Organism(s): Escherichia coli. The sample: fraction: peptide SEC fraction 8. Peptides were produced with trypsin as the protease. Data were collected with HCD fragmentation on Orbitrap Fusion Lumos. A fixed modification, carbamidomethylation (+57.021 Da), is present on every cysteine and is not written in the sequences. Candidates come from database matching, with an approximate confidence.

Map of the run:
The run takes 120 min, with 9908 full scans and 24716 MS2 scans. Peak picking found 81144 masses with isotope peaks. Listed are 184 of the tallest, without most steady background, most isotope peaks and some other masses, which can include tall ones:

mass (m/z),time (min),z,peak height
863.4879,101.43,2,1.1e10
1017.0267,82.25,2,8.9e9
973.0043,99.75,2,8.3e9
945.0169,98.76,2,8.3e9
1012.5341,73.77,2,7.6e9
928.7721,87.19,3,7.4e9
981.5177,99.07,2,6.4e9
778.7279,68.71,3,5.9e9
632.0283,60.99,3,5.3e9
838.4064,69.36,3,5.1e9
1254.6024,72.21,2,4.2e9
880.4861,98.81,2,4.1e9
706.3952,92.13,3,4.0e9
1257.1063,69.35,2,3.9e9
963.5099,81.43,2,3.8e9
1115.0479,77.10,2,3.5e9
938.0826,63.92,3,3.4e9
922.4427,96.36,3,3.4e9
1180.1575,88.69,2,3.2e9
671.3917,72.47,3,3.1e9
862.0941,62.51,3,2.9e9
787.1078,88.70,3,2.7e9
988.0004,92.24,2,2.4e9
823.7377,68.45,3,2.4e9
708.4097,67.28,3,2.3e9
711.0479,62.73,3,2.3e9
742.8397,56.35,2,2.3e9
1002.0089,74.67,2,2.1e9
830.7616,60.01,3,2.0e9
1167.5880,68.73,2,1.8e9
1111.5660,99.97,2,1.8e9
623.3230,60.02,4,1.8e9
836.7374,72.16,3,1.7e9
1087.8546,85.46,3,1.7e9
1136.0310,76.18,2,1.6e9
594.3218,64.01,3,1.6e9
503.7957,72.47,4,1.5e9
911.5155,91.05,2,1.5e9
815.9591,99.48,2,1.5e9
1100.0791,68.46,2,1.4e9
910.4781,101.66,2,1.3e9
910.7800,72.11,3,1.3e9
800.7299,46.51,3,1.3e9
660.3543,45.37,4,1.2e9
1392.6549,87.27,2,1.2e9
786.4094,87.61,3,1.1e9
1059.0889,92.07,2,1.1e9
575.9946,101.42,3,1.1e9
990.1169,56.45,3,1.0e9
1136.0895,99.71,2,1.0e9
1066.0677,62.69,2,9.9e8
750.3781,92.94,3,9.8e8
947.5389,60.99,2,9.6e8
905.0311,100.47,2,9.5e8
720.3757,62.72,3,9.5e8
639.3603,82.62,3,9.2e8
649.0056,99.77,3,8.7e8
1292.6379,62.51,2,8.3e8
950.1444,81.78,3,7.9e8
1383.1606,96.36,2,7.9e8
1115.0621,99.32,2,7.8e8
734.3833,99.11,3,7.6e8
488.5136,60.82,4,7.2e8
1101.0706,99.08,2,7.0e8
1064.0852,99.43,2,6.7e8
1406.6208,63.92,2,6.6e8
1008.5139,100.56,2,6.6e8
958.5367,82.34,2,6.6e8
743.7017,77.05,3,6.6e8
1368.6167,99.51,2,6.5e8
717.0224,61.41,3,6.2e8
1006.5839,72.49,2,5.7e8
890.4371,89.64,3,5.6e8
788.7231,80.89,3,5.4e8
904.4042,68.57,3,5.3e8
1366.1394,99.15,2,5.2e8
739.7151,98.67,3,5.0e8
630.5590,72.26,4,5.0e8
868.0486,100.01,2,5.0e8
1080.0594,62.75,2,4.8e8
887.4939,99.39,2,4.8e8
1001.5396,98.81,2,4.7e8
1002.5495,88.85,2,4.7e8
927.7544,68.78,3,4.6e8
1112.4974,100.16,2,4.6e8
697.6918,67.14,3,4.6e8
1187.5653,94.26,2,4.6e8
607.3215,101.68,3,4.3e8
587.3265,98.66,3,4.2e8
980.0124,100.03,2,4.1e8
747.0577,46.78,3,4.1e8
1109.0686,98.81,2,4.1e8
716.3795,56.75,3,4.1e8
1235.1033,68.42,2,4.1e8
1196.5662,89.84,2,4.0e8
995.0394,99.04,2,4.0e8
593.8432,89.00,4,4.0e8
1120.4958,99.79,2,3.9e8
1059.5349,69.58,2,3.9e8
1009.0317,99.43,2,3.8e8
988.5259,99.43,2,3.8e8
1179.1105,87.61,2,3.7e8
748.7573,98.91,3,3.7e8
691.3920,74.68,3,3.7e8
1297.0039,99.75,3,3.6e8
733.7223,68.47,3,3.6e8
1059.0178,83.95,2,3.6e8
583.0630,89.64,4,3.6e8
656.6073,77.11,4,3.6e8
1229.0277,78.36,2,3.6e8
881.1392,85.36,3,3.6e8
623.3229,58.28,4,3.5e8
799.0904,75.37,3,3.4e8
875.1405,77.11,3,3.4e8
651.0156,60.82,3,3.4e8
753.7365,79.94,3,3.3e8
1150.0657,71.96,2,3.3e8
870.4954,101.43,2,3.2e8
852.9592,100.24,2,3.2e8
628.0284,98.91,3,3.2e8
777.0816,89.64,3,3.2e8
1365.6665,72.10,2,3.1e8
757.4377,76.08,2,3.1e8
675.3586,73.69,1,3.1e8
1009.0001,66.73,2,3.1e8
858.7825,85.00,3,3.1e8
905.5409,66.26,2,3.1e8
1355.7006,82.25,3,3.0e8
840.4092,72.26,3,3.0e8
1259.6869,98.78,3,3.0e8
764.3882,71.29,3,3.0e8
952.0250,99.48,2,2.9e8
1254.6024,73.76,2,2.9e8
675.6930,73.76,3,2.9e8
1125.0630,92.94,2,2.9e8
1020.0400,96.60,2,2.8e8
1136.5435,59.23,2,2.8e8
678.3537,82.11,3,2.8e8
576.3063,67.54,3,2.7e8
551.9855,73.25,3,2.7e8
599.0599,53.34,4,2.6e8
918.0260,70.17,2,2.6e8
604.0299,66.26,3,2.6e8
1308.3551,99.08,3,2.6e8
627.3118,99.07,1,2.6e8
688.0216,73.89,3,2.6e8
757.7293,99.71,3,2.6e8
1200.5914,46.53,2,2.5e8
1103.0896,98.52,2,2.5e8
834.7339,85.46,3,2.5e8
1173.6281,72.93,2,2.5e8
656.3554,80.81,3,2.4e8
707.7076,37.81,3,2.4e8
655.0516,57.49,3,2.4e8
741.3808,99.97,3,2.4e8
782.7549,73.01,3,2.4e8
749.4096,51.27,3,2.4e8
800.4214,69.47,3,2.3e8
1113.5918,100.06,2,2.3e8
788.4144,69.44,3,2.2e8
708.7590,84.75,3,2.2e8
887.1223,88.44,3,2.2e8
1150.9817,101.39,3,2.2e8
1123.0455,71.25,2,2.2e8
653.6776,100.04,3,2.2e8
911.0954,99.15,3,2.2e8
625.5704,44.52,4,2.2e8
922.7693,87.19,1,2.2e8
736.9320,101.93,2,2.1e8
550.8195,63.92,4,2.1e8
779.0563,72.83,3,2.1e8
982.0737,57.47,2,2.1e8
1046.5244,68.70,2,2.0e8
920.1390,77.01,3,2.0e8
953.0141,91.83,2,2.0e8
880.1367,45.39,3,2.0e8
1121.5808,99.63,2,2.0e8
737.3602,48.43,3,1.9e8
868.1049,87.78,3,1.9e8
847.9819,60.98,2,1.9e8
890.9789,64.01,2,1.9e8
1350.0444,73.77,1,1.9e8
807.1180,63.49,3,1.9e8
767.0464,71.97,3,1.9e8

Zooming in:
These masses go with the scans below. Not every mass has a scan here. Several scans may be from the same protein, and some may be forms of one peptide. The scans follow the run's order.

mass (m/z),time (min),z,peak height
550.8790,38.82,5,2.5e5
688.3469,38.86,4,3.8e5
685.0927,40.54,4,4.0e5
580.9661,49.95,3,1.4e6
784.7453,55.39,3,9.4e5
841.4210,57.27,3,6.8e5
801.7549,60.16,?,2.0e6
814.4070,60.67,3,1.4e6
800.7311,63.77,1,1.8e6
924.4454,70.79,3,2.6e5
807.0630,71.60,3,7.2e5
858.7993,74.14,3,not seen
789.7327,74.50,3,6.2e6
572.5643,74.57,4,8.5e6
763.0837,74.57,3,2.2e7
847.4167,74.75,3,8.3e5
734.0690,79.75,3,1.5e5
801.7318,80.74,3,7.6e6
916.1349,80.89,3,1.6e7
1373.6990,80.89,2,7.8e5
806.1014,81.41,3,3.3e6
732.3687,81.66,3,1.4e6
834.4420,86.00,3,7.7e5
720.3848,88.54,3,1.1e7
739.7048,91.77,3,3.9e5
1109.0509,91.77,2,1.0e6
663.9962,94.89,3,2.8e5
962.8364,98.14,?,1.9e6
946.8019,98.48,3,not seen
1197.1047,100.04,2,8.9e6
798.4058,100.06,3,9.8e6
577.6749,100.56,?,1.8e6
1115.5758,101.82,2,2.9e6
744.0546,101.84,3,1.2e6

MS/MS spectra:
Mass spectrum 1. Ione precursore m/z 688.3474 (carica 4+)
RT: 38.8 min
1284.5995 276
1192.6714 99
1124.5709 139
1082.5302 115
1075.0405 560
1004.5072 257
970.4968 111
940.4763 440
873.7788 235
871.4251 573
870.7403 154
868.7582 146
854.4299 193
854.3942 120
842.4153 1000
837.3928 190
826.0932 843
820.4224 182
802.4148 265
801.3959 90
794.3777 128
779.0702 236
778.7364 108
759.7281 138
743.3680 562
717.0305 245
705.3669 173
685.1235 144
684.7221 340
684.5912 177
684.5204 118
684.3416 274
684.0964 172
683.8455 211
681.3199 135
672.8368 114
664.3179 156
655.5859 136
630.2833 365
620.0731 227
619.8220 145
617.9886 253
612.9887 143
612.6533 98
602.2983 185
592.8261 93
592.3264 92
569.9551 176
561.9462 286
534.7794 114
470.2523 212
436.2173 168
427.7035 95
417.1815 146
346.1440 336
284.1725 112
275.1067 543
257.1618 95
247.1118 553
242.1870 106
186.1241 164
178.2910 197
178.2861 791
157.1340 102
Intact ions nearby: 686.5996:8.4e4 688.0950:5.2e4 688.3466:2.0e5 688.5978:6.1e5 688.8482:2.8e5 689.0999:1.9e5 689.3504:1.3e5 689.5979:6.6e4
Matched peaks:
* 284.17 = y2+ +HK
* 470.25 = y3+ +W
* 630.28 = y4+ +C
* 743.37 = y5+ +I
* 871.43 = y6+ +Q
* 436.22 = y6++
* 970.50 = y7+ +V
* 1124.57 = y9+ +GP
* 1284.60 = y10+ +C
* 854.43 = y14++
* 569.96 = y14+++
* 612.65 = y15+++ +K
* 1075.04 = y18++ +PTD
* 717.03 = y18+++
* 759.73 = y19+++ +K
* 778.74 = y20+++ +G
* 802.41 = y21+++ +A
* 826.09 = y22+++ +A
* 619.82 = y22++++
* 873.78 = y23+++ +E[Methyl]
* 655.59 = y23++++
* 275.11 = b2+ +ME[Methyl]
* 346.14 = b3+ +A
* 417.18 = b4+ +A
* 602.30 = b6+ +GK
* 842.42 = b16++
* 561.95 = b16+++
* 940.48 = b18++ +PV
* 1004.51 = b19++ +Q
* 868.76 = b23+++
* 854.39 = y6-NH3+
* 427.70 = y6-NH3++
* 247.11 = a2+
* 683.85 = p-H2O++++
* 684.10 = p-NH3++++
* 186.12 = int. GK
* 257.16 = int. AGK
* 612.99 = y15+++ isotope
* 620.07 = y22++++ isotope
* 684.34 = p-NH3++++ isotope
* 684.59 = p-NH3++++ 2nd isotope
* 779.07 = y20+++ isotope
Sequence: ME[Methyl]AAGKPTDKPNLVCGPVQICWHK
Match probability: 0.85

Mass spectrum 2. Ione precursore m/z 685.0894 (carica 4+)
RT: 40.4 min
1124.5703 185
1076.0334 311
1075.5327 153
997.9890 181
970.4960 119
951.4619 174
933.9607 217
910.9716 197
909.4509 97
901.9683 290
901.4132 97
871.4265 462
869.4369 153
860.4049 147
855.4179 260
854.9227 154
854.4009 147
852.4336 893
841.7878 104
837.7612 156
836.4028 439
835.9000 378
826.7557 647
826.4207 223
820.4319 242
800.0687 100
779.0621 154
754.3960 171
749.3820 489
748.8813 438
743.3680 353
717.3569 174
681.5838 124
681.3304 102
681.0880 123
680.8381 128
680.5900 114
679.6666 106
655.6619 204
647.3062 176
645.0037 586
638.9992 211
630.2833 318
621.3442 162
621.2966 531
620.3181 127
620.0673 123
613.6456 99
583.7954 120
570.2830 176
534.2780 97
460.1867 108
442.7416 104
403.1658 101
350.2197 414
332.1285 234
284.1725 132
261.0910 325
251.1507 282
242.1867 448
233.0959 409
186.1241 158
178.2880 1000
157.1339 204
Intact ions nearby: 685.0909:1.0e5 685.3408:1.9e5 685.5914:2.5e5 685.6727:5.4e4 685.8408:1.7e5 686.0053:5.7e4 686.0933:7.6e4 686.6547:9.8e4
Against scan 1, this peptide measures about 13.03 Da lighter. Recurring here: that scan's y2+, y4+, y5+, y6+, y7+ and y9+. Moved by the same mass, divided by the ion's charge: that scan's b16++ to 835.90, b18++ to 933.96, b19++ to 997.99, y23+++ to 869.44.
Matched peaks:
* 284.17 = y2+ +HK
* 630.28 = y4+ +CW
* 743.37 = y5+ +I
* 871.43 = y6+ +Q
* 970.50 = y7+ +V
* 534.28 = y8++ +P
* 1124.57 = y9+ +G
* 748.88 = y12++ +LVC
* 854.92 = y14++ +PN[Deamidated]
* 570.28 = y14+++
* 1075.53 = y18++
* 717.36 = y18+++
* 779.06 = y20+++ +GK
* 826.42 = y22+++ +AA
* 620.07 = y22++++
* 869.44 = y23+++ +E
* 261.09 = b2+ +ME
* 332.13 = b3+ +A
* 403.17 = b4+ +A
* 460.19 = b5+ +G
* 901.41 = b9+
* 621.30 = b12++ +KPN[Deamidated]
* 835.90 = b16++
* 933.96 = b18++ +PV
* 997.99 = b19++ +Q
* 854.40 = y6-NH3+
* 233.10 = a2+
* 680.59 = p-H2O++++
* 680.84 = p-NH3++++
* 620.32 = y22++++ isotope
* 681.09 = p-NH3++++ isotope
* 749.38 = y12++ isotope
* 826.76 = y22+++ isotope
* 836.40 = b16++ isotope
* 855.42 = y14++ isotope
* 1076.03 = y18++ isotope
Sequence: MEAAGKPTDKPN[Deamidated]LVCGPVQICWHK
Match probability: 0.98

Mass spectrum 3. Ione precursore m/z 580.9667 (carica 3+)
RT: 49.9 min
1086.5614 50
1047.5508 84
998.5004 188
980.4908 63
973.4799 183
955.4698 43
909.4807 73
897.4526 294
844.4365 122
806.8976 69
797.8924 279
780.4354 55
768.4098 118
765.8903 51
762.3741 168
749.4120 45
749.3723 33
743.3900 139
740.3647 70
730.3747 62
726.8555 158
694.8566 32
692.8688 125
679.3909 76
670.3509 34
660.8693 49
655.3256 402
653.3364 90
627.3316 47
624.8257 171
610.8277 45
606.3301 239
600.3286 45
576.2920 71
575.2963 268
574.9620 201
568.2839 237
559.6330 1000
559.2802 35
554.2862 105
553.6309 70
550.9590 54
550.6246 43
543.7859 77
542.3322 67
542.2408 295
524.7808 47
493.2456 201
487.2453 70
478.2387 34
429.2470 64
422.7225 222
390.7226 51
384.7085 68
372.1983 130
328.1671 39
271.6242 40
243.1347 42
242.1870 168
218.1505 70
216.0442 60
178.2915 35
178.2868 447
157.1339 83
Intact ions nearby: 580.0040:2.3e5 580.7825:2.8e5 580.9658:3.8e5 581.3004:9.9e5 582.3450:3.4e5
Matched peaks: no assignments
Sequence: unknown

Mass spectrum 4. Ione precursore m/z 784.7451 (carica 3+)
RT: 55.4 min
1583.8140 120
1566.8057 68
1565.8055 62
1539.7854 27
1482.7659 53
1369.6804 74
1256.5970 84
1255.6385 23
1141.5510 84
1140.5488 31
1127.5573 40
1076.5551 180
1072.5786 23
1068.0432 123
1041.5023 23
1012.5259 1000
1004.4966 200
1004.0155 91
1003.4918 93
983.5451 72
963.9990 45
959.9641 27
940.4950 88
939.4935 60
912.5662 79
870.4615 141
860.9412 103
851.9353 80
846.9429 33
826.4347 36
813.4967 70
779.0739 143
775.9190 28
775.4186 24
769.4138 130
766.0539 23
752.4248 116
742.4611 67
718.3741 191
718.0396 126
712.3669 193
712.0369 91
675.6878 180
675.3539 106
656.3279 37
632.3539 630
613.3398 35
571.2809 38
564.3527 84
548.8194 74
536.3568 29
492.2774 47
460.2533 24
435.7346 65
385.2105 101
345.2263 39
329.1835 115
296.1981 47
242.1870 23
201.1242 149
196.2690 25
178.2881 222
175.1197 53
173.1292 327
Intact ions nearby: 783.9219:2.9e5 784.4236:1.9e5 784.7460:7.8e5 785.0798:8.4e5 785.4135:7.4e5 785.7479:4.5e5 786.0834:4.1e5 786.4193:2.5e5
Matched peaks:
* 175.12 = y1+ +R
* 632.35 = y5+
* 769.41 = y6+ +H
* 385.21 = y6++
* 870.46 = y7+ +T
* 435.73 = y7++
* 983.55 = y8+ +L
* 492.28 = y8++
* 548.82 = y9++ +I
* 613.34 = y10++ +E
* 964.00 = y16++
* 675.35 = y17+++ +P
* 1076.56 = y18++ +Q
* 718.04 = y18+++
* 201.12 = b2+ +SI
* 329.18 = b3+ +Q
* 1012.53 = b9+
* 1127.56 = b10+ +D
* 1256.60 = b11+ +E
* 1369.68 = b12+ +I
* 1482.77 = b13+ +L
* 1583.81 = b14+ +T
* 860.94 = b15++ +H
* 1004.02 = y17-NH3++
* 1068.04 = y18-NH3++
* 1565.81 = b14-H2O+
* 851.94 = b15-H2O++
* 173.13 = a2+
* 779.07 = p-NH3+++
* 675.69 = y17+++ isotope
* 718.37 = y18+++ isotope
* 1566.81 = b14-H2O+ isotope
Sequence: SIQPAMLRDDEILTHPVFNR
Match probability: 0.99

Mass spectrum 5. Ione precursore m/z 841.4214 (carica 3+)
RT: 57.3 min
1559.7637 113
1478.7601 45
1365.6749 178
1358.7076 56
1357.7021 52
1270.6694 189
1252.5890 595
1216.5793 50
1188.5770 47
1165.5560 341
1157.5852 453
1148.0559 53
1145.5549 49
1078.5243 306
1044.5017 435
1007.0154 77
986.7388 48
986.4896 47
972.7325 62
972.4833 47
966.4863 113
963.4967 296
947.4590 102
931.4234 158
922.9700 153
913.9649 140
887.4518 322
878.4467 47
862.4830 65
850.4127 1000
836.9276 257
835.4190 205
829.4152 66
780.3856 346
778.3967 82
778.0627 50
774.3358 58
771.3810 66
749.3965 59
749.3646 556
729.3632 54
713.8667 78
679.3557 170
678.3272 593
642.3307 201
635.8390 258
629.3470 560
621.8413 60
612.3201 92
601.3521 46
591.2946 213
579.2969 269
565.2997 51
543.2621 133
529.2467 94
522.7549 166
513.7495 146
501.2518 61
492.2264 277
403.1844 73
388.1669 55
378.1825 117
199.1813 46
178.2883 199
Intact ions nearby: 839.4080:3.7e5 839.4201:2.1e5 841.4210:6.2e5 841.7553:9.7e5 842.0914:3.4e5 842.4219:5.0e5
Matched peaks:
* 378.18 = y3+ +CAK
* 492.23 = y4+ +N
* 591.29 = y5+ +V
* 678.33 = y6+ +S
* 749.36 = y7+ +A
* 850.41 = y8+ +T
* 963.50 = y9+ +I
* 1078.52 = y10+ +D
* 1165.56 = y11+ +S
* 1252.59 = y12+ +S
* 1365.67 = y13+ +L
* 1478.76 = y14+ +L
* 947.46 = y18++
* 1148.06 = y21++ +CKI
* 388.17 = b3+ +NLC
* 629.35 = b5+ +KI
* 1044.50 = b9+
* 522.75 = b9++
* 1157.59 = b10+ +L
* 579.30 = b10++
* 1270.67 = b11+ +L
* 635.84 = b11++
* 1357.70 = b12+ +S
* 679.36 = b12++
* 1559.76 = b14+ +SD
* 780.39 = b14++
* 836.93 = b15++ +I
* 887.45 = b16++ +T
* 922.97 = b17++ +A
* 966.49 = b18++ +S
* 1188.58 = b22++
* 612.32 = b5-NH3+
* 513.75 = b9-H2O++
* 713.87 = b13-H2O++
* 771.38 = b14-H2O++
* 878.45 = b16-H2O++
* 913.96 = b17-H2O++
* 1007.02 = b19-H2O++
* 601.35 = a5+
* 835.42 = p-H2O+++
* 403.18 = int. LSSD
* 529.25 = int. PCSAL
* 642.33 = int. PCSALL
* 1358.71 = b12+ isotope
Sequence: NLCKIPCSALLSSDITASVNCAK
Match probability: 0.75

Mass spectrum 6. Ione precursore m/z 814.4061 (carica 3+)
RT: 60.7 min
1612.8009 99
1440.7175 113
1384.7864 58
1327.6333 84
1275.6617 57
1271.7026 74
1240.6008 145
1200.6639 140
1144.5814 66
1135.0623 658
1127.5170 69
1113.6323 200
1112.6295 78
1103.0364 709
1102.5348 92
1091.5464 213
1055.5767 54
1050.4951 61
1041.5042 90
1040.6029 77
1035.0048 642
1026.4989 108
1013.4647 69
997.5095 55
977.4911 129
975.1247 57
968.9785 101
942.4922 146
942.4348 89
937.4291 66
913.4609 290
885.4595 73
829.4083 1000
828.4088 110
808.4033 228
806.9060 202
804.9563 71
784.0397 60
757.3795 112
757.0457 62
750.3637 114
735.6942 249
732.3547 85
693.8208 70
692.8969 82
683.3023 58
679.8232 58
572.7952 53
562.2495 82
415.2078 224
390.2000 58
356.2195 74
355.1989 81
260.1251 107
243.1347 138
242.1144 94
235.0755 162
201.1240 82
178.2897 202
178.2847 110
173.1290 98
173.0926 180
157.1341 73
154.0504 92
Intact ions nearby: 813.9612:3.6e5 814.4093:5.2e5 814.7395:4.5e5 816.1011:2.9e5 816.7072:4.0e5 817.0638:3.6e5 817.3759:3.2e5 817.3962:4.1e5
Matched peaks:
* 390.20 = y4+
* 562.25 = y6+ +GD
* 732.35 = y8+ +GL
* 829.41 = y9+ +P
* 415.21 = y9++
* 942.49 = y10+ +I
* 1055.58 = y11+ +I
* 1275.66 = y13+ +GY
* 828.41 = y16++ +NEH
* 913.46 = y18++ +GL
* 977.49 = y19++ +Q
* 1035.00 = y20++ +D
* 1091.55 = y21++ +I
* 1135.06 = y22++ +S
* 757.05 = y22+++
* 173.09 = b2+ +TA
* 260.13 = b3+ +S
* 693.82 = b13++
* 750.36 = b14++ +I
* 1612.80 = b15+ +I
* 806.91 = b15++
* 242.11 = b3-H2O+
* 355.20 = b4-H2O+
* 808.40 = p-H2O+++
* 173.13 = int. SI-CO
* 201.12 = int. SI
* 757.38 = y22+++ isotope
Sequence: TASIDQGLNEHGYIIPGLGDAGDK
Match probability: 0.99

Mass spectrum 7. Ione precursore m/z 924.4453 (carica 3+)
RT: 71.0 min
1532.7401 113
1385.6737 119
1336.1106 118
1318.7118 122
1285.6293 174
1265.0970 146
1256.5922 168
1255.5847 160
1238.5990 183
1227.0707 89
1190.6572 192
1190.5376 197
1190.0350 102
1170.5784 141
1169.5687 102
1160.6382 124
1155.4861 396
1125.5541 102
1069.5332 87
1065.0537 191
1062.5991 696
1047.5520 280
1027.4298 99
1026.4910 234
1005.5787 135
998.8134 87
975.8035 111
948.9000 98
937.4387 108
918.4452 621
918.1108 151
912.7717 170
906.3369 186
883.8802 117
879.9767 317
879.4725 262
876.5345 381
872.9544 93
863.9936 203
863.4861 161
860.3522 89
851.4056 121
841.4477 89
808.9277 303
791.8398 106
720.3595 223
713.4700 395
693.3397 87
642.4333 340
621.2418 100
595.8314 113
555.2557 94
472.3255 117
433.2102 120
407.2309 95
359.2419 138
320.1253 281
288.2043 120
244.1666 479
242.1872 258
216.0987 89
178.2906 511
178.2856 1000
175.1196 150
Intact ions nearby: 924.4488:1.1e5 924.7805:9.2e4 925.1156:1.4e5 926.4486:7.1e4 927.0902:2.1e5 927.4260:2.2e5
Matched peaks:
* 175.12 = y1+ +R
* 288.20 = y2+ +I
* 359.24 = y3+ +A
* 472.33 = y4+ +L
* 642.43 = y6+ +GL
* 713.47 = y7+ +A
* 876.53 = y8+ +Y
* 1005.58 = y9+ +E
* 1062.60 = y10+ +G
* 1190.66 = y11+ +Q
* 595.83 = y11++
* 1318.71 = y13+ +GA
* 808.93 = y16++ +PNS
* 872.95 = y17++ +Q
* 1026.49 = y19++ +CM[Oxidation]
* 720.36 = b7+
* 1027.43 = b9+ +CM[Oxidation]
* 1155.49 = b10+ +Q
* 244.17 = a3+
* 918.45 = p-H2O+++
* 216.10 = int. SGA
* 555.26 = int. PNSGAQ
Sequence: LTGYDAVCM[Oxidation]QPNSGAQGEYAGLLAIR
Match probability: 0.99

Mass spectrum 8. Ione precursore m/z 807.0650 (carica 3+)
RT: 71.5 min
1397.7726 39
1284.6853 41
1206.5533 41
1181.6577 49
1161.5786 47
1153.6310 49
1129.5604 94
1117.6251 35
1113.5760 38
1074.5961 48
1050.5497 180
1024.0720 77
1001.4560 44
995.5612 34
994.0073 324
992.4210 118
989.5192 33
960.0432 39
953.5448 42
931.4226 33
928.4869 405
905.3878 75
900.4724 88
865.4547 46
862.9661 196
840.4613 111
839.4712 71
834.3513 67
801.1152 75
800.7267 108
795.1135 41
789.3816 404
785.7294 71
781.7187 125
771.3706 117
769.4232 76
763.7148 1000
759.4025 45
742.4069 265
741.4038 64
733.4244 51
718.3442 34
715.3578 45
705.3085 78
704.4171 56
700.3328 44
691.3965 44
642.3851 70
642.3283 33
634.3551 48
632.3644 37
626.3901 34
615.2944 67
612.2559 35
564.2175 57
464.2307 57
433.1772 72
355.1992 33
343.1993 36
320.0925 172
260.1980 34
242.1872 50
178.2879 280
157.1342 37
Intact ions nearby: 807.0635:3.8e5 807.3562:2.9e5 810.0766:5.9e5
Matched peaks:
* 260.20 = y2+ +IK
* 642.39 = y6+
* 691.40 = y12++
* 862.97 = y15++ +IDD
* 928.49 = y16++ +M
* 994.01 = y17++ +M
* 1050.55 = y18++ +L
* 320.09 = b3+ +DGM[Oxidation]
* 433.18 = b4+ +L
* 564.22 = b5+ +M
* 242.19 = y2-H2O+
* 785.73 = p-CH4SO+++
Sequence: DGM[Oxidation]LMMIDDNRIDLQPGEVIK
Match probability: 0.90

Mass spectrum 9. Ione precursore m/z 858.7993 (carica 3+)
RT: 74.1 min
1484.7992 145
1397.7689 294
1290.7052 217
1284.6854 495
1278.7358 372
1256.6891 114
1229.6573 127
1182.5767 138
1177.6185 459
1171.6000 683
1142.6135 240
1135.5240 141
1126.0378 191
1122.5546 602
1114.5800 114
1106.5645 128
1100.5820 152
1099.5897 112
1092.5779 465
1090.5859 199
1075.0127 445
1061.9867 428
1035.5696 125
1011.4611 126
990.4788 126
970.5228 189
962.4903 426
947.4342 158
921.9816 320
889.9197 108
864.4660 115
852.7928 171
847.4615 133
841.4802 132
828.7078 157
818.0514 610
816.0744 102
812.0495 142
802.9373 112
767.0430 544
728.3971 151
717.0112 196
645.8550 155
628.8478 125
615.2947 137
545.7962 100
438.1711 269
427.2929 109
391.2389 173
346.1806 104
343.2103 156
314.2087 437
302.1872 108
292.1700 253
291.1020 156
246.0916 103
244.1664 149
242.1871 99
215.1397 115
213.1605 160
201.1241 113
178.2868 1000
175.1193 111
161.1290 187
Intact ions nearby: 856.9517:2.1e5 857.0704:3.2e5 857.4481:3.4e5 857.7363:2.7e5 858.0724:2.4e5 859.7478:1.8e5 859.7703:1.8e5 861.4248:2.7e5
Matched peaks: no assignments
Sequence: not identified

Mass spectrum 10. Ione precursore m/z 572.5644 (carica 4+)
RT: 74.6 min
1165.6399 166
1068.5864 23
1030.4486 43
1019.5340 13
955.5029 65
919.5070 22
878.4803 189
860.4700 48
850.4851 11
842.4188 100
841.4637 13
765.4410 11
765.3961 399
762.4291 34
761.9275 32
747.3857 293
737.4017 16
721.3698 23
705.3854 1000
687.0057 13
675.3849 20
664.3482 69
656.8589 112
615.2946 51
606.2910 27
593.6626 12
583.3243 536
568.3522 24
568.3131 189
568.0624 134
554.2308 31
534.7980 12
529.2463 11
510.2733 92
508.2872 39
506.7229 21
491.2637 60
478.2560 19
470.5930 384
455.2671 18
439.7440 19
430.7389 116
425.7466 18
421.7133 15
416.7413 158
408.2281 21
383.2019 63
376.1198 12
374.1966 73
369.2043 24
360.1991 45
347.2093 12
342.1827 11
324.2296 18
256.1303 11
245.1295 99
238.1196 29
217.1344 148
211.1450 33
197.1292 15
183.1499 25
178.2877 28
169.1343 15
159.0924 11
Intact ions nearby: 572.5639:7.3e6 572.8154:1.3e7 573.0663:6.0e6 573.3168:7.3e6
Matched peaks:
* 491.26 = y4+
* 606.29 = y5+ +D
* 842.42 = y7+ +HV
* 421.71 = y7++
* 955.50 = y8+ +L
* 478.26 = y8++
* 1068.59 = y9+ +L
* 534.80 = y9++
* 1165.64 = y10+ +P
* 583.32 = y10++
* 656.86 = y11++ +F
* 705.39 = y12++ +P
* 470.59 = y12+++
* 761.93 = y13++ +L
* 508.29 = y13+++
* 347.21 = b3+ +KAF
* 510.27 = b4+ +Y
* 664.35 = b6+ +PG
* 765.40 = b7+ +T
* 383.20 = b7++
* 878.48 = b8+ +L
* 439.74 = b8++
* 747.39 = b7-H2O+
* 374.20 = b7-H2O++
* 860.47 = b8-H2O+
* 430.74 = b8-H2O++
* 737.40 = a7+
* 850.49 = a8+
* 568.06 = p-H2O++++
* 568.31 = p-NH3++++
* 183.15 = int. LP-CO
* 211.15 = int. LP
* 217.13 = int. PF-CO
* 238.12 = int. PGT-H2O
* 245.13 = int. PF
* 256.13 = int. PGT
* 324.23 = int. PLL
* 342.18 = int. PFP
* 455.27 = int. LPFP
* 568.35 = int. PFPLL
* 675.38 = int. PLLHVD
* 159.09 = W immonium
* 762.43 = y13++ isotope
Sequence: KAFYPGTLPFPLLHVDTGWK
Match probability: 0.99

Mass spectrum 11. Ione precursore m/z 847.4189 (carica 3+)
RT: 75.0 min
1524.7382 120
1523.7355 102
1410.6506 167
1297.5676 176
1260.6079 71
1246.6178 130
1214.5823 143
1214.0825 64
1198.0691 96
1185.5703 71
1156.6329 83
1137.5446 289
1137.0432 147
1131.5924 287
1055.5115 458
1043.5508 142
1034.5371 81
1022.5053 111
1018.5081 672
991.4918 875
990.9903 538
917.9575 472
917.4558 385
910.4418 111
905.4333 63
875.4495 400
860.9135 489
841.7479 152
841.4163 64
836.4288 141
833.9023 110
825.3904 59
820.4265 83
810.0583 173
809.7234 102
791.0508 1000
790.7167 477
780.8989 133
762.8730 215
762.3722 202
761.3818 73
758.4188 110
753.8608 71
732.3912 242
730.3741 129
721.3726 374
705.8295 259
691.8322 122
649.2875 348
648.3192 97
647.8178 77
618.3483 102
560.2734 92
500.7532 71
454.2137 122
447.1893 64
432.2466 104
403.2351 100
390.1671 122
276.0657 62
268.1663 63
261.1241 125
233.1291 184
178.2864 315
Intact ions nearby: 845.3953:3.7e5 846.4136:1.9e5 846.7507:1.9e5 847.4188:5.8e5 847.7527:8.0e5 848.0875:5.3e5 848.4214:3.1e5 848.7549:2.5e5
Matched peaks:
* 454.21 = y3+ +CFK
* 721.37 = y6+ +PAV
* 1034.54 = y9+ +E[Methyl]GI
* 1246.62 = y11+ +PD
* 730.37 = y13++ +GR
* 780.90 = y14++ +T
* 860.91 = y15++ +C
* 917.46 = y16++ +I
* 990.99 = y17++ +F
* 1055.51 = y18++ +E
* 1137.04 = y19++ +Y
* 1185.57 = y20++ +P
* 790.72 = y20+++
* 1214.08 = y21++ +G
* 809.72 = y21+++
* 268.17 = b3+ +LGP
* 560.27 = b5+ +YE
* 820.43 = b7+ +FI
* 647.82 = b11++
* 753.86 = b13++ +PD
* 825.39 = b14++ +E[Methyl]
* 910.44 = b16++ +GI
* 841.42 = p-H2O+++
* 841.75 = p-NH3+++
* 390.17 = int. PYE
* 447.19 = int. GPYE
* 648.32 = b11++ isotope
* 791.05 = y20+++ isotope
* 810.06 = y21+++ isotope
* 917.96 = y16++ isotope
* 991.49 = y17++ isotope
* 1137.54 = y19++ isotope
* 1214.58 = y21++ isotope
Sequence: LGPYEFICTGRPDE[Methyl]GIPAVCFK
Match probability: 0.90

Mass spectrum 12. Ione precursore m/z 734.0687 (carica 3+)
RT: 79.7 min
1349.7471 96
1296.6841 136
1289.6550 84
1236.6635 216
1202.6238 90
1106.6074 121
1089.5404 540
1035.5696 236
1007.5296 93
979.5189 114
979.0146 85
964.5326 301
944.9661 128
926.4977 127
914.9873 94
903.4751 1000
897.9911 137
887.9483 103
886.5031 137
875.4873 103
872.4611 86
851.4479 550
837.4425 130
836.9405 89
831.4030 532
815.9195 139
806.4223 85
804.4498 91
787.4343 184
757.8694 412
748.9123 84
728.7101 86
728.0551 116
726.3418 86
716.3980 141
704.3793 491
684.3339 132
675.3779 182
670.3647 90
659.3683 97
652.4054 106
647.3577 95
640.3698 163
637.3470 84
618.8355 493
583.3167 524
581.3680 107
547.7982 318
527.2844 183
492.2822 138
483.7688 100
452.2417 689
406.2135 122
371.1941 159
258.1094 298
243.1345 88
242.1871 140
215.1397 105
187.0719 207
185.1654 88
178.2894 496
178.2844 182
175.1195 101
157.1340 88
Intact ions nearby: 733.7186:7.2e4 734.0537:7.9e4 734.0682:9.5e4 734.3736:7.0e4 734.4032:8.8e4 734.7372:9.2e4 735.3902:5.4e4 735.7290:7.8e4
Matched peaks: no assignments
Sequence: no peptide assigned

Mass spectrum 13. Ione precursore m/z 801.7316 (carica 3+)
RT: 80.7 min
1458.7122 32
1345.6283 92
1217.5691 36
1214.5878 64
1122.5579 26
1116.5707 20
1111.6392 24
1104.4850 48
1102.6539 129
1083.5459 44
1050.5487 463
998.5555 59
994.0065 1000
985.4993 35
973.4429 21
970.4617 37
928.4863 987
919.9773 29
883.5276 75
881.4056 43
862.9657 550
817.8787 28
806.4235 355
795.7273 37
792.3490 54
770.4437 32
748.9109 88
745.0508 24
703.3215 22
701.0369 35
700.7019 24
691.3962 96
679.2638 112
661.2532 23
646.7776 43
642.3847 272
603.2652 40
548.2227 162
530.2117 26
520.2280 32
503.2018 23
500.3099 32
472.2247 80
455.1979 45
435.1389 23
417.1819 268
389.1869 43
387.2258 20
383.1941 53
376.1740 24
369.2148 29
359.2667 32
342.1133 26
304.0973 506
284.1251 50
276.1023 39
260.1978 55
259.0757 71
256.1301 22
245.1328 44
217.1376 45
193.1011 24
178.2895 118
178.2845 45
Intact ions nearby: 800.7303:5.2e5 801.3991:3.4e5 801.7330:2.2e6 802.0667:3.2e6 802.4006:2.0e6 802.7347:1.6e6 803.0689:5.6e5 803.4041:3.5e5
Relative to scan 8, this peptide measures about 16.00 Da lighter. Recurring here: that scan's y2+, y6+, y12++, y15++, y16++, y17++ and y18++. Shifted by that mass: that scan's b3+ to 304.10, b4+ to 417.18, b5+ to 548.22.
Matched peaks:
* 260.20 = y2+ +IK
* 359.27 = y3+ +V
* 642.38 = y6+ +PGE
* 770.44 = y7+ +Q
* 883.53 = y8+ +L
* 998.56 = y9+ +D
* 1111.64 = y10+ +I
* 691.40 = y12++ +NR
* 748.91 = y13++ +D
* 806.42 = y14++ +D
* 862.97 = y15++ +I
* 928.49 = y16++ +M
* 994.01 = y17++ +M
* 1050.55 = y18++ +L
* 700.70 = y18+++
* 304.10 = b3+ +DGM
* 417.18 = b4+ +L
* 548.22 = b5+ +M
* 679.26 = b6+ +M
* 792.35 = b7+ +I
* 646.78 = b11++
* 703.32 = b12++ +I
* 881.41 = b15++ +DLQ
* 919.98 = y16-NH3++
* 985.50 = y17-NH3++
* 530.21 = b5-H2O+
* 661.25 = b6-H2O+
* 276.10 = a3+
* 389.19 = a4+
* 520.23 = a5+
* 795.73 = p-H2O+++
* 217.14 = int. ML-CO
* 245.13 = int. ML
* 284.13 = int. PGE
* 376.17 = int. MLM
* 383.19 = int. PGEV
* 701.04 = y18+++ isotope
Sequence: DGMLMMIDDNRIDLQPGEVIK
Match probability: 0.99

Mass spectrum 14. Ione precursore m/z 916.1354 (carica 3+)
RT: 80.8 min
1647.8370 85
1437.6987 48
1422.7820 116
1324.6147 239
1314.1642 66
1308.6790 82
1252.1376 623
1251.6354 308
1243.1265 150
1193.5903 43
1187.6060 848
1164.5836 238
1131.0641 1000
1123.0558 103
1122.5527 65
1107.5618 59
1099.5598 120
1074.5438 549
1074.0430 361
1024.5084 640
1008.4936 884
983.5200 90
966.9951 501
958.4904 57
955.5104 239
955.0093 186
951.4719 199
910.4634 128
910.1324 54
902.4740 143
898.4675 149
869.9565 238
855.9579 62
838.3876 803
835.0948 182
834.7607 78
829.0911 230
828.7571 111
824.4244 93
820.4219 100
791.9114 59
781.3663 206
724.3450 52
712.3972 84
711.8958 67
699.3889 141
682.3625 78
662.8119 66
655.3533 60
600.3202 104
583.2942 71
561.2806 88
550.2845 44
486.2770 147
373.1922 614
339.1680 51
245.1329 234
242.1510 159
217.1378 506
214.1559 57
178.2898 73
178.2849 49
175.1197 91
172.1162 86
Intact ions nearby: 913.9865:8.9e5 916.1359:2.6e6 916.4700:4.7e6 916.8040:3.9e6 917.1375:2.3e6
Matched peaks:
* 175.12 = y1+ +R
* 561.28 = y4+ +WAE
* 724.35 = y5+ +Y
* 781.37 = y6+ +G
* 838.39 = y7+ +G
* 951.47 = y8+ +L
* 1008.49 = y9+ +G
* 1107.56 = y10+ +V
* 1164.58 = y11+ +G
* 1324.61 = y12+ +C
* 662.81 = y12++
* 1437.70 = y13+ +I
* 1647.84 = y15+ +PL
* 824.42 = y15++
* 902.47 = y16++ +R
* 967.00 = y17++ +E
* 1024.51 = y18++ +D
* 1074.04 = y19++ +V
* 1131.06 = y20++ +N
* 1187.61 = y21++ +L
* 1251.64 = y22++ +Q
* 834.76 = y22+++
* 245.13 = b2+ +ML
* 373.19 = b3+ +Q
* 486.28 = b4+ +L
* 600.32 = b5+ +N
* 699.39 = b6+ +V
* 1099.56 = b9+ +DER
* 550.28 = b9++
* 655.35 = b11++ +PL
* 1422.78 = b12+ +I
* 711.90 = b12++
* 791.91 = b13++ +C
* 820.42 = b14++ +G
* 869.96 = b15++ +V
* 898.47 = b16++ +G
* 955.01 = b17++ +L
* 983.52 = b18++ +G
* 958.49 = y17-NH3++
* 1122.55 = y20-NH3++
* 1243.13 = y22-NH3++
* 583.29 = b5-NH3+
* 682.36 = b6-NH3+
* 217.14 = a2+
* 910.13 = p-H2O+++
* 910.46 = p-NH3+++
* 214.16 = int. LQ-CO
* 242.15 = int. LQ
* 712.40 = b12++ isotope
* 835.09 = y22+++ isotope
* 955.51 = b17++ isotope
* 1074.54 = y19++ isotope
* 1123.06 = y20-NH3++ isotope
* 1252.14 = y22++ isotope
Sequence: MLQLNVDERPLICGVGLGGYWAER
Match probability: 0.99

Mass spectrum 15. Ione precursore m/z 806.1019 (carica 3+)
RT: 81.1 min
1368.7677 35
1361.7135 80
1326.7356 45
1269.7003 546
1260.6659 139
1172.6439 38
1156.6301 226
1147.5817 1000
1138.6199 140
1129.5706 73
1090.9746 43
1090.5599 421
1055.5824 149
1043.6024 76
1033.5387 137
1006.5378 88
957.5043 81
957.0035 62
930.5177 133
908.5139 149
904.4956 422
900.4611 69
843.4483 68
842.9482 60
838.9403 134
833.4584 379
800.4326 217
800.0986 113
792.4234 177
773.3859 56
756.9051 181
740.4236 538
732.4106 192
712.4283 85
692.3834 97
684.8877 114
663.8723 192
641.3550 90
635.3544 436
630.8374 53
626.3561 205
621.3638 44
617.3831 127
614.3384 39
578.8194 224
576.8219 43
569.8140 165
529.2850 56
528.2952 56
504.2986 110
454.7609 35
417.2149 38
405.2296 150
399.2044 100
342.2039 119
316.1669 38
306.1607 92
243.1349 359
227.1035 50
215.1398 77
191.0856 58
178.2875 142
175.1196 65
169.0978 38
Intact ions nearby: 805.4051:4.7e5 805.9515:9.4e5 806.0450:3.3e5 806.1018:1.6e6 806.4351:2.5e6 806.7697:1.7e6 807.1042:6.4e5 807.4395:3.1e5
Matched peaks:
* 175.12 = y1+ +R
* 306.16 = y2+ +M
* 405.23 = y3+ +V
* 504.30 = y4+ +V
* 617.38 = y5+ +I
* 732.41 = y6+ +D
* 833.46 = y7+ +T
* 904.50 = y8+ +A
* 1033.54 = y9+ +E
* 1090.56 = y10+ +G
* 1147.58 = y11+ +G
* 1260.67 = y12+ +L
* 630.84 = y12++
* 1361.71 = y13+ +T
* 838.94 = y16++ +PAF
* 641.36 = b5+
* 740.42 = b6+ +V
* 908.51 = b8+ +PA
* 454.76 = b8++
* 1055.58 = b9+ +F
* 528.30 = b9++
* 1156.63 = b10+ +T
* 578.82 = b10++
* 1326.74 = b12+ +LG
* 663.87 = b12++
* 692.38 = b13++ +G
* 756.91 = b14++ +E
* 792.42 = b15++ +A
* 842.95 = b16++ +T
* 900.46 = b17++ +D
* 957.00 = b18++ +I
* 1006.54 = b19++ +V
* 1129.57 = y11-H2O+
* 1138.62 = b10-H2O+
* 569.81 = b10-H2O++
* 626.36 = b11-H2O++
* 712.43 = a6+
* 800.10 = p-H2O+++
* 800.43 = p-NH3+++
* 169.10 = int. PA
* 215.14 = int. TL
* 316.17 = int. PAF
* 417.21 = int. PAFT
* 843.45 = b16++ isotope
* 957.50 = b18++ isotope
Sequence: LRGWQVPAFTLGGEATDIVVMR
Match probability: 0.99

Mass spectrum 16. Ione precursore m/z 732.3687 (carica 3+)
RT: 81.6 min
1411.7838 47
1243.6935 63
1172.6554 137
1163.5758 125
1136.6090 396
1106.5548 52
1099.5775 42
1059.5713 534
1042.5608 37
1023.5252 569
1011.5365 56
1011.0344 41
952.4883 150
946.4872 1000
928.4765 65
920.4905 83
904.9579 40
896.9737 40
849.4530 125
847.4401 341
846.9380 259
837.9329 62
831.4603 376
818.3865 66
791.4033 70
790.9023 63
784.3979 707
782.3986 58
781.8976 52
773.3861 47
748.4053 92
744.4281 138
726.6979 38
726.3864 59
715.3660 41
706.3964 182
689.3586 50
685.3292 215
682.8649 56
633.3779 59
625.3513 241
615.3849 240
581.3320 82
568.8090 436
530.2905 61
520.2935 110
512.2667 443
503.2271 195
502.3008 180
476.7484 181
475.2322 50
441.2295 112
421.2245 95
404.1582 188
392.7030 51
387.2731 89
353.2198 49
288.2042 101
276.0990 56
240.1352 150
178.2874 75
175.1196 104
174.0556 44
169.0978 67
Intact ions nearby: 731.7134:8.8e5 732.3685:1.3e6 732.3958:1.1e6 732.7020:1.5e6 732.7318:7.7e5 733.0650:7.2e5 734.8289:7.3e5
Matched peaks:
* 175.12 = y1+ +R
* 421.22 = y3+ +VM[Oxidation]
* 520.29 = y4+ +V
* 633.38 = y5+ +I
* 748.41 = y6+ +D
* 849.45 = y7+ +T
* 920.49 = y8+ +A
* 1106.55 = y10+ +GE
* 1163.58 = y11+ +G
* 689.36 = y13++ +TL
* 846.94 = y16++ +PAF
* 276.10 = b2+ +GW[Dioxidation]
* 404.16 = b3+ +Q
* 503.23 = b4+ +V
* 818.39 = b7+ +PAF
* 1042.56 = y10-CH4SO+
* 1099.58 = y11-CH4SO+
* 837.93 = y16-H2O++
* 475.23 = a4+
* 726.70 = p-NH3+++
* 847.44 = y16++ isotope
Sequence: GW[Dioxidation]QVPAFTLGGEATDIVVM[Oxidation]R
Match probability: 0.90

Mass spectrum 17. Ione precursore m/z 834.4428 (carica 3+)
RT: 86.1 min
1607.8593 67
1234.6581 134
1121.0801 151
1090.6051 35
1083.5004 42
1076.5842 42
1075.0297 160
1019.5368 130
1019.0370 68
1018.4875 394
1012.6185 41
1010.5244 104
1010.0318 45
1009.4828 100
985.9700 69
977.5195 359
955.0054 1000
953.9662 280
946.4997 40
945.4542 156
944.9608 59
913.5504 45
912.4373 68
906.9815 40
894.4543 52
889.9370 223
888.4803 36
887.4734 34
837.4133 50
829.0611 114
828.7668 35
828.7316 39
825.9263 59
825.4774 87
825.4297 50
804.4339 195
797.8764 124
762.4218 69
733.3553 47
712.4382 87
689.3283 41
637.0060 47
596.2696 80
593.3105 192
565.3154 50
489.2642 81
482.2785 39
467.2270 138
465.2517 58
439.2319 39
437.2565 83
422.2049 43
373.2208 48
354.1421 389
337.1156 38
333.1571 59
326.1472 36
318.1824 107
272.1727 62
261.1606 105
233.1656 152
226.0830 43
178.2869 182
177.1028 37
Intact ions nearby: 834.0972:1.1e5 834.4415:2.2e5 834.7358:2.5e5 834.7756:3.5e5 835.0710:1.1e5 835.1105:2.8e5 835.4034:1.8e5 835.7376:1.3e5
Matched peaks:
* 272.17 = y2+ +PR
* 373.22 = y3+ +T
* 977.52 = y8+
* 489.26 = y8++
* 1090.61 = y9+ +L
* 1234.66 = y11+ +GS
* 1607.86 = y14+ +PYL
* 804.43 = y14++
* 955.01 = y17++ +PGF
* 1019.04 = y18++ +Q
* 1121.08 = y20++ +GF
* 261.16 = b2+ +FL
* 318.18 = b3+ +G
* 465.25 = b4+ +F
* 593.31 = b5+ +Q
* 894.45 = b8+ +PGF
* 946.50 = y17-NH3++
* 1010.03 = y18-H2O++
* 1010.52 = y18-NH3++
* 233.17 = a2+
* 437.26 = a4+
* 565.32 = a5+
* 828.77 = p-NH3+++
* 333.16 = int. GFQ
* 1019.54 = y18++ isotope
Sequence: FLGFQPGFPYLGSLPEQLHTPR
Match probability: 0.90

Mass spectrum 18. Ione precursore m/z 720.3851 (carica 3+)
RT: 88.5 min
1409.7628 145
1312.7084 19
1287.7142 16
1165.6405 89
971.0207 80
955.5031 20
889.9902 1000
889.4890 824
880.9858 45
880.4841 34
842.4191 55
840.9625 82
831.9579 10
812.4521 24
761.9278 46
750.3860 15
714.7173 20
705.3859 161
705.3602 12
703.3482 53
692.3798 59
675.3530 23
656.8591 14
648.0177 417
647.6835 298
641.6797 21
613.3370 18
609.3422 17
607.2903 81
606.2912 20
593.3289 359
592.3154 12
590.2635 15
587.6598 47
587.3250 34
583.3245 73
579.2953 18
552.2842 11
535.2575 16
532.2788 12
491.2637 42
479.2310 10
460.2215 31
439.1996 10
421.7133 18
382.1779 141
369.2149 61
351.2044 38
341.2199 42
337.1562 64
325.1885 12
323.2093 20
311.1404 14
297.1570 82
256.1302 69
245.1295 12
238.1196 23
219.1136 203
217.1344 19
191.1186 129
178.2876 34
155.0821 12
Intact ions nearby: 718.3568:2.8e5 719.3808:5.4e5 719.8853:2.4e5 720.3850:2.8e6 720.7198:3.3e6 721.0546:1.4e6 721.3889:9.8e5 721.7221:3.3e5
Compared with scan 10, the neutral mass is about 128.10 Da lighter. Recurring here: scan 10's y7+, y7++, y8+, y10+, y10++, y11++, y12++ and y13++. Shifted by that mass: scan 10's b3+ to 219.11 (b2+ here), b4+ to 382.18 (b3+ here), b8+ to 750.39 (b7+ here).
Matched peaks:
* 491.26 = y4+
* 606.29 = y5+ +D
* 705.36 = y6+ +V
* 842.42 = y7+ +H
* 421.71 = y7++
* 955.50 = y8+ +L
* 1165.64 = y10+ +PL
* 583.32 = y10++
* 1312.71 = y11+ +F
* 656.86 = y11++
* 1409.76 = y12+ +P
* 705.39 = y12++
* 761.93 = y13++ +L
* 812.45 = y14++ +T
* 840.96 = y15++ +G
* 889.49 = y16++ +P
* 593.33 = y16+++
* 971.02 = y17++ +Y
* 647.68 = y17+++
* 219.11 = b2+ +AF
* 382.18 = b3+ +Y
* 479.23 = b4+ +P
* 750.39 = b7+ +GTL
* 831.96 = y15-H2O++
* 880.48 = y16-H2O++
* 191.12 = a2+
* 155.08 = int. PG
* 217.13 = int. PF-CO
* 238.12 = int. PGT-H2O
* 245.13 = int. PF
* 256.13 = int. PGT
* 311.14 = int. FY
* 369.21 = int. PGTL
* 613.34 = int. PGTLPF
* 648.02 = y17+++ isotope
* 880.99 = y16-H2O++ isotope
* 889.99 = y16++ isotope
Sequence: AFYPGTLPFPLLHVDTGWK
Match probability: 0.99

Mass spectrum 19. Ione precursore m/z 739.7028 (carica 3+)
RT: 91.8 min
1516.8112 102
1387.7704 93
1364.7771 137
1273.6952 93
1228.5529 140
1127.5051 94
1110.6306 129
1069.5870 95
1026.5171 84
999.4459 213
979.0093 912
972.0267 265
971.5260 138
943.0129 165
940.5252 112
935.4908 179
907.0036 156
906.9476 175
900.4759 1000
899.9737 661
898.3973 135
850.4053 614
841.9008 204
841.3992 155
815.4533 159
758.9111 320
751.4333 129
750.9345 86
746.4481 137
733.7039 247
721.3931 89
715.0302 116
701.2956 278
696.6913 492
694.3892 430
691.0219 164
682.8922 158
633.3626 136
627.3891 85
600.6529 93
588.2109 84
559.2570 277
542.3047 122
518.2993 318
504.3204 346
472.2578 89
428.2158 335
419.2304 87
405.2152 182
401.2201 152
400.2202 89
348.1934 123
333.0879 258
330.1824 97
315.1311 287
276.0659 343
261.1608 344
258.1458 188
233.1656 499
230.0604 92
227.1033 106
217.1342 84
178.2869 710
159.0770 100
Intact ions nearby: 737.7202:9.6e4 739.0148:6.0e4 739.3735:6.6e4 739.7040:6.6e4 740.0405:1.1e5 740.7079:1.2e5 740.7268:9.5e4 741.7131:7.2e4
Matched peaks:
* 898.40 = y7+
* 999.45 = y8+ +T
* 1127.51 = y9+ +Q
* 1228.55 = y10+ +T
* 850.41 = y15++
* 906.95 = y16++ +I
* 159.08 = b2+ +SA
* 258.15 = b3+ +V
* 405.22 = b4+ +F
* 518.30 = b5+ +I
* 841.40 = y15-H2O++
* 815.45 = b8-H2O+
* 733.70 = p-H2O+++
* 472.26 = int. PFAGV
* 841.90 = y15-H2O++ isotope
Sequence: SAVFIPFAGVTQTWDDYTAK
Match probability: 0.90

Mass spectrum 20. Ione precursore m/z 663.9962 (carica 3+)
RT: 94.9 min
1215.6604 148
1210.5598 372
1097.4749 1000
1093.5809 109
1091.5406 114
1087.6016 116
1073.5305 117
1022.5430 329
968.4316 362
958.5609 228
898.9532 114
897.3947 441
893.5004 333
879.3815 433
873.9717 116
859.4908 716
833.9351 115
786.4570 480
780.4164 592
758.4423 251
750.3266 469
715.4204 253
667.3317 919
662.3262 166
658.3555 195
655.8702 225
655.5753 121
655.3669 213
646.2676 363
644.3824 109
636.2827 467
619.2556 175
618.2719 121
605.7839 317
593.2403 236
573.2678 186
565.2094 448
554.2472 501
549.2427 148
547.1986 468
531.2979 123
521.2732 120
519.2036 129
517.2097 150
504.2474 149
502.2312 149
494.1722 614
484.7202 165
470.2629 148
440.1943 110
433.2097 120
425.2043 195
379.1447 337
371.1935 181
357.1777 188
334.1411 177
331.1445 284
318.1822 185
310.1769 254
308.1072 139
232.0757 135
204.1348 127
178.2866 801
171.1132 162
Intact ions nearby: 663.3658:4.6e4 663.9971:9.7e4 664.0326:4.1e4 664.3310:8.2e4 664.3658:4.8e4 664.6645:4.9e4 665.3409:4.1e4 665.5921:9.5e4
Matched peaks:
* 310.18 = y2+ +YK
* 425.20 = y3+ +D
* 554.25 = y4+ +E
* 667.33 = y5+ +L
* 780.42 = y6+ +L
* 893.50 = y7+ +L
* 1022.54 = y8+ +E
* 1093.58 = y9+ +A
* 750.33 = b6+
* 897.39 = b7+ +F
* 968.43 = b8+ +A
* 484.72 = b8++
* 1097.47 = b9+ +E
* 549.24 = b9++
* 1210.56 = b10+ +L
* 605.78 = b10++
* 662.33 = b11++ +L
* 618.27 = b5-NH3+
* 879.38 = b7-H2O+
* 440.19 = b7-H2O++
* 334.14 = int. DFA
Sequence: RGFE[Methyl]MDFAELLLEDYK
Match probability: 0.50
Next best: R[Methyl]GFEMDFAELLLEDYK (0.25); RGFEMD[Methyl]FAELLLEDYK (0.10)
These differ only in where the modification sits.

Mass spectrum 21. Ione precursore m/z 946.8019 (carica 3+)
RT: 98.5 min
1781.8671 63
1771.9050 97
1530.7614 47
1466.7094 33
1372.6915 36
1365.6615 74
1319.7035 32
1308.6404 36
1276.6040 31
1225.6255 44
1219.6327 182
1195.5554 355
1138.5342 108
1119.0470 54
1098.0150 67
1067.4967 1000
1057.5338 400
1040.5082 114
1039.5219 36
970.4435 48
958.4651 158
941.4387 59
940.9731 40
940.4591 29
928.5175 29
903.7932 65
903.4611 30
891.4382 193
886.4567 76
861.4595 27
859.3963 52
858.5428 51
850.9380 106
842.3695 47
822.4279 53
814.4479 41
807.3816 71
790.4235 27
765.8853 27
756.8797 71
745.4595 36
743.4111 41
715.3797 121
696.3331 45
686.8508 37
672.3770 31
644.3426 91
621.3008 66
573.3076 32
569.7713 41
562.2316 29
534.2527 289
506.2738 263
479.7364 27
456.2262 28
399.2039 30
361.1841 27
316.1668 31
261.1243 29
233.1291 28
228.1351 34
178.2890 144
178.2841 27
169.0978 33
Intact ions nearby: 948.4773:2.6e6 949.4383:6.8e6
Matched peaks:
* 506.27 = y4+
* 621.30 = y5+ +D
* 807.38 = y6+ +W
* 970.44 = y7+ +Y
* 1067.50 = y8+ +P
* 534.25 = y8++
* 1138.53 = y9+ +A
* 569.77 = y9++
* 1195.56 = y10+ +G
* 1308.64 = y11+ +L
* 1365.66 = y12+ +G
* 1466.71 = y13+ +T
* 1781.87 = y16+ +PAF
* 891.44 = y16++
* 940.97 = y17++ +V
* 228.14 = b2+ +VQ
* 696.33 = b7+
* 859.40 = b8+ +Y
* 958.47 = b9+ +V
* 1057.53 = b10+ +V
* 1225.63 = b12+ +PA
* 1372.69 = b13+ +F
* 1530.76 = b15+ +TG
* 1771.91 = b18+ +LGA
* 842.37 = b8-NH3+
* 940.46 = b9-H2O+
* 941.44 = b9-NH3+
* 1039.52 = b10-H2O+
* 1040.51 = b10-NH3+
* 169.10 = int. PA
* 233.13 = int. PY-CO
* 261.12 = int. PY
* 316.17 = int. PAF
* 562.23 = int. PYWD
Sequence: VQNTN[Ammonia-loss]GVYVVPAFTGLGAPYWDPYAR
Match probability: 0.35
Next best: VQN[Ammonia-loss]TNGVYVVPAFTGLGAPYWDPYAR (0.35)
These differ only in where the modification sits.

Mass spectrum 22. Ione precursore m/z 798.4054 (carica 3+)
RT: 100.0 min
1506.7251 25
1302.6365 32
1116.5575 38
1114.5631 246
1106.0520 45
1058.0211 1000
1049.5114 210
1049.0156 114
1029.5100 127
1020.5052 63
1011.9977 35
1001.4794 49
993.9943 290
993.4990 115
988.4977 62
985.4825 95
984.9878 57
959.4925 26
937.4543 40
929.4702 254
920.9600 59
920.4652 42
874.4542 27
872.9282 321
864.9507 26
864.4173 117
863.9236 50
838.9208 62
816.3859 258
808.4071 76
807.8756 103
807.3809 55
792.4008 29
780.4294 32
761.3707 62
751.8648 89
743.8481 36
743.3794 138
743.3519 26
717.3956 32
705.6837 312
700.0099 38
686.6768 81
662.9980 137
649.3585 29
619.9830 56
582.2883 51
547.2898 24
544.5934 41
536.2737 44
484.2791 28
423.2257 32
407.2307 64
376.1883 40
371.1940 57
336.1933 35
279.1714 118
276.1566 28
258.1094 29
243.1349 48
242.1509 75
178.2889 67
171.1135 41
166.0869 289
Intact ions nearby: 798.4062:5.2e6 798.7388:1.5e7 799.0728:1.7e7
Matched peaks:
* 276.16 = y2+ +EK
* 761.37 = y6+
* 874.45 = y7+ +L
* 988.50 = y8+ +N
* 1116.56 = y9+ +Q
* 1302.64 = y10+ +W
* 1506.73 = y12+ +GF
* 838.92 = y14++ +AV
* 959.49 = y17++ +AGL
* 547.29 = b6+
* 717.40 = b8+ +GL
Sequence: GAAYLAGLAVGFWQNLDELQEK
Match probability: 0.90

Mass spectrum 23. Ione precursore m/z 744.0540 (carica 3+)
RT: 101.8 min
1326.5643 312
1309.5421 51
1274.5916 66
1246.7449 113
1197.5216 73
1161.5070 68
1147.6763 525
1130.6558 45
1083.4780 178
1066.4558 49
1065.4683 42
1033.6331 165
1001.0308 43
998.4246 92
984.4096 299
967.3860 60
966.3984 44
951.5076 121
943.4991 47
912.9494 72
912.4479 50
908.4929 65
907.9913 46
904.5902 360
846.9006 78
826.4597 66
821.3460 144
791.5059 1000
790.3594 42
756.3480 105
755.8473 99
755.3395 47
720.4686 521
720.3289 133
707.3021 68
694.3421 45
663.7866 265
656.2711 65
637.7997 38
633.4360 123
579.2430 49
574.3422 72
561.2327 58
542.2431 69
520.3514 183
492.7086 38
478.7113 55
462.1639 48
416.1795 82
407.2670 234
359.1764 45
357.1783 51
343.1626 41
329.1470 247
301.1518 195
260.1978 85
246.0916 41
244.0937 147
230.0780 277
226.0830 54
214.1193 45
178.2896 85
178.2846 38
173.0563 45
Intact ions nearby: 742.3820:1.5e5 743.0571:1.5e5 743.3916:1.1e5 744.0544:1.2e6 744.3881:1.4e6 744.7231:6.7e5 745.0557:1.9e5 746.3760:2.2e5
Matched peaks:
* 260.20 = y2+ +LK
* 407.27 = y3+ +F
* 520.35 = y4+ +L
* 633.44 = y5+ +L
* 720.47 = y6+ +S
* 791.51 = y7+ +A
* 904.59 = y8+ +L
* 1033.63 = y9+ +E
* 1147.68 = y10+ +N
* 574.34 = y10++
* 1246.74 = y11+ +V
* 826.46 = y14++ +QNY
* 907.99 = y15++ +Y
* 951.51 = y16++ +S
* 173.06 = b2+ +DG
* 230.08 = b3+ +G
* 329.15 = b4+ +V
* 416.18 = b5+ +S
* 579.24 = b6+ +Y
* 707.30 = b7+ +Q
* 821.35 = b8+ +N
* 984.41 = b9+ +Y
* 1083.48 = b10+ +V
* 1197.52 = b11+ +N
* 1326.56 = b12+ +E
* 1130.66 = y10-NH3+
* 561.23 = b6-H2O+
* 966.40 = b9-H2O+
* 967.39 = b9-NH3+
* 1065.47 = b10-H2O+
* 1066.46 = b10-NH3+
* 1309.54 = b12-NH3+
* 301.15 = a4+
* 214.12 = int. VN
* 226.08 = int. NE-H2O
* 244.09 = int. NE
* 343.16 = int. VNE
* 357.18 = int. NEL
* 908.49 = y15++ isotope
Sequence: DGGVSYQNYVNELASLLFLK
Match probability: 0.99

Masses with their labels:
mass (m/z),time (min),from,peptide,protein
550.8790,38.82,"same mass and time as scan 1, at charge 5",ME[Methyl]AAGKPTDKPNLVCGPVQICWHK,gadA (or a close relative)
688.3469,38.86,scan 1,ME[Methyl]AAGKPTDKPNLVCGPVQICWHK,gadA (or a close relative)
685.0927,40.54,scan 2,MEAAGKPTDKPN[Deamidated]LVCGPVQICWHK,gadA (or a close relative)
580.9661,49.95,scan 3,unlabelled,-
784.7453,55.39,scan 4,SIQPAMLRDDEILTHPVFNR,gcvP
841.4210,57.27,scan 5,NLCKIPCSALLSSDITASVNCAK (uncertain),-
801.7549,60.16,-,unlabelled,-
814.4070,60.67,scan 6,TASIDQGLNEHGYIIPGLGDAGDK,upp
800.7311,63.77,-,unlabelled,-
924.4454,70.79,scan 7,LTGYDAVCM[Oxidation]QPNSGAQGEYAGLLAIR,gcvP
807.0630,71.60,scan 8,DGM[Oxidation]LMMIDDNRIDLQPGEVIK,cysD
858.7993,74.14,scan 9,unlabelled,-
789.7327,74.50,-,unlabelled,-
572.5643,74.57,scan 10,KAFYPGTLPFPLLHVDTGWK,cysD
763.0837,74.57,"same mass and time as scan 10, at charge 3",KAFYPGTLPFPLLHVDTGWK,cysD
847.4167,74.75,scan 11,LGPYEFICTGRPDE[Methyl]GIPAVCFK,gadA (or a close relative)
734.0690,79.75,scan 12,unlabelled,-
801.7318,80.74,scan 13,DGMLMMIDDNRIDLQPGEVIK,cysD
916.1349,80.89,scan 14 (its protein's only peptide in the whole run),MLQLNVDERPLICGVGLGGYWAER,ycfP (rests on one peptide)
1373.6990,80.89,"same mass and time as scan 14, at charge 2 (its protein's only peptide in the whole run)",MLQLNVDERPLICGVGLGGYWAER,ycfP (rests on one peptide)
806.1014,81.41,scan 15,LRGWQVPAFTLGGEATDIVVMR,gadA (or a close relative)
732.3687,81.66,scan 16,GW[Dioxidation]QVPAFTLGGEATDIVVM[Oxidation]R,gadA (or a close relative)
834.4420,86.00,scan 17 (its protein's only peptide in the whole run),FLGFQPGFPYLGSLPEQLHTPR,pxpB (rests on one peptide)
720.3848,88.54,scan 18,AFYPGTLPFPLLHVDTGWK,cysD
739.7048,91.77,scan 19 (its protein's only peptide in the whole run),SAVFIPFAGVTQTWDDYTAK,pepE (rests on one peptide)
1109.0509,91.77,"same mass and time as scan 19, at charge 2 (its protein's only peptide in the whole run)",SAVFIPFAGVTQTWDDYTAK,pepE (rests on one peptide)
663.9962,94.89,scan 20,RGFE[Methyl]MDFAELLLEDYK (site uncertain),gadA (or a close relative)
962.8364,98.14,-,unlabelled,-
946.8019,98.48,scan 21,VQNTN[Ammonia-loss]GVYVVPAFTGLGAPYWDPYAR (only a guess),"glpK, if the peptide is right"
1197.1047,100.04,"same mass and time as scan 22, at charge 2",GAAYLAGLAVGFWQNLDELQEK,glpK
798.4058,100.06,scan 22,GAAYLAGLAVGFWQNLDELQEK,glpK
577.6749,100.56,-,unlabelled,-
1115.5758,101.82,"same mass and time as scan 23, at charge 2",DGGVSYQNYVNELASLLFLK,hsdM
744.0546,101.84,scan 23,DGGVSYQNYVNELASLLFLK,hsdM

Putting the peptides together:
- Scans 1, 2, 11, 15, 16 and 20: 5 peptides of Glutamate decarboxylase alpha (gadA, P58228). These scans cover residues 145-168, 360-381, 401-422 and 427-442 of its 466 residues. Each could also come from a close relative.
- Scans 4 and 7: 2 peptides of Glycine dehydrogenase (decarboxylating) (gcvP, P33195). These scans cover residues 462-481 and 559-584 of its 957 residues.
- Scans 8, 10, 13 and 18: 3 peptides of Sulfate adenylyltransferase subunit 2 (cysD, Q8X7X4). These scans cover residues 49-68 and 220-240 of its 302 residues.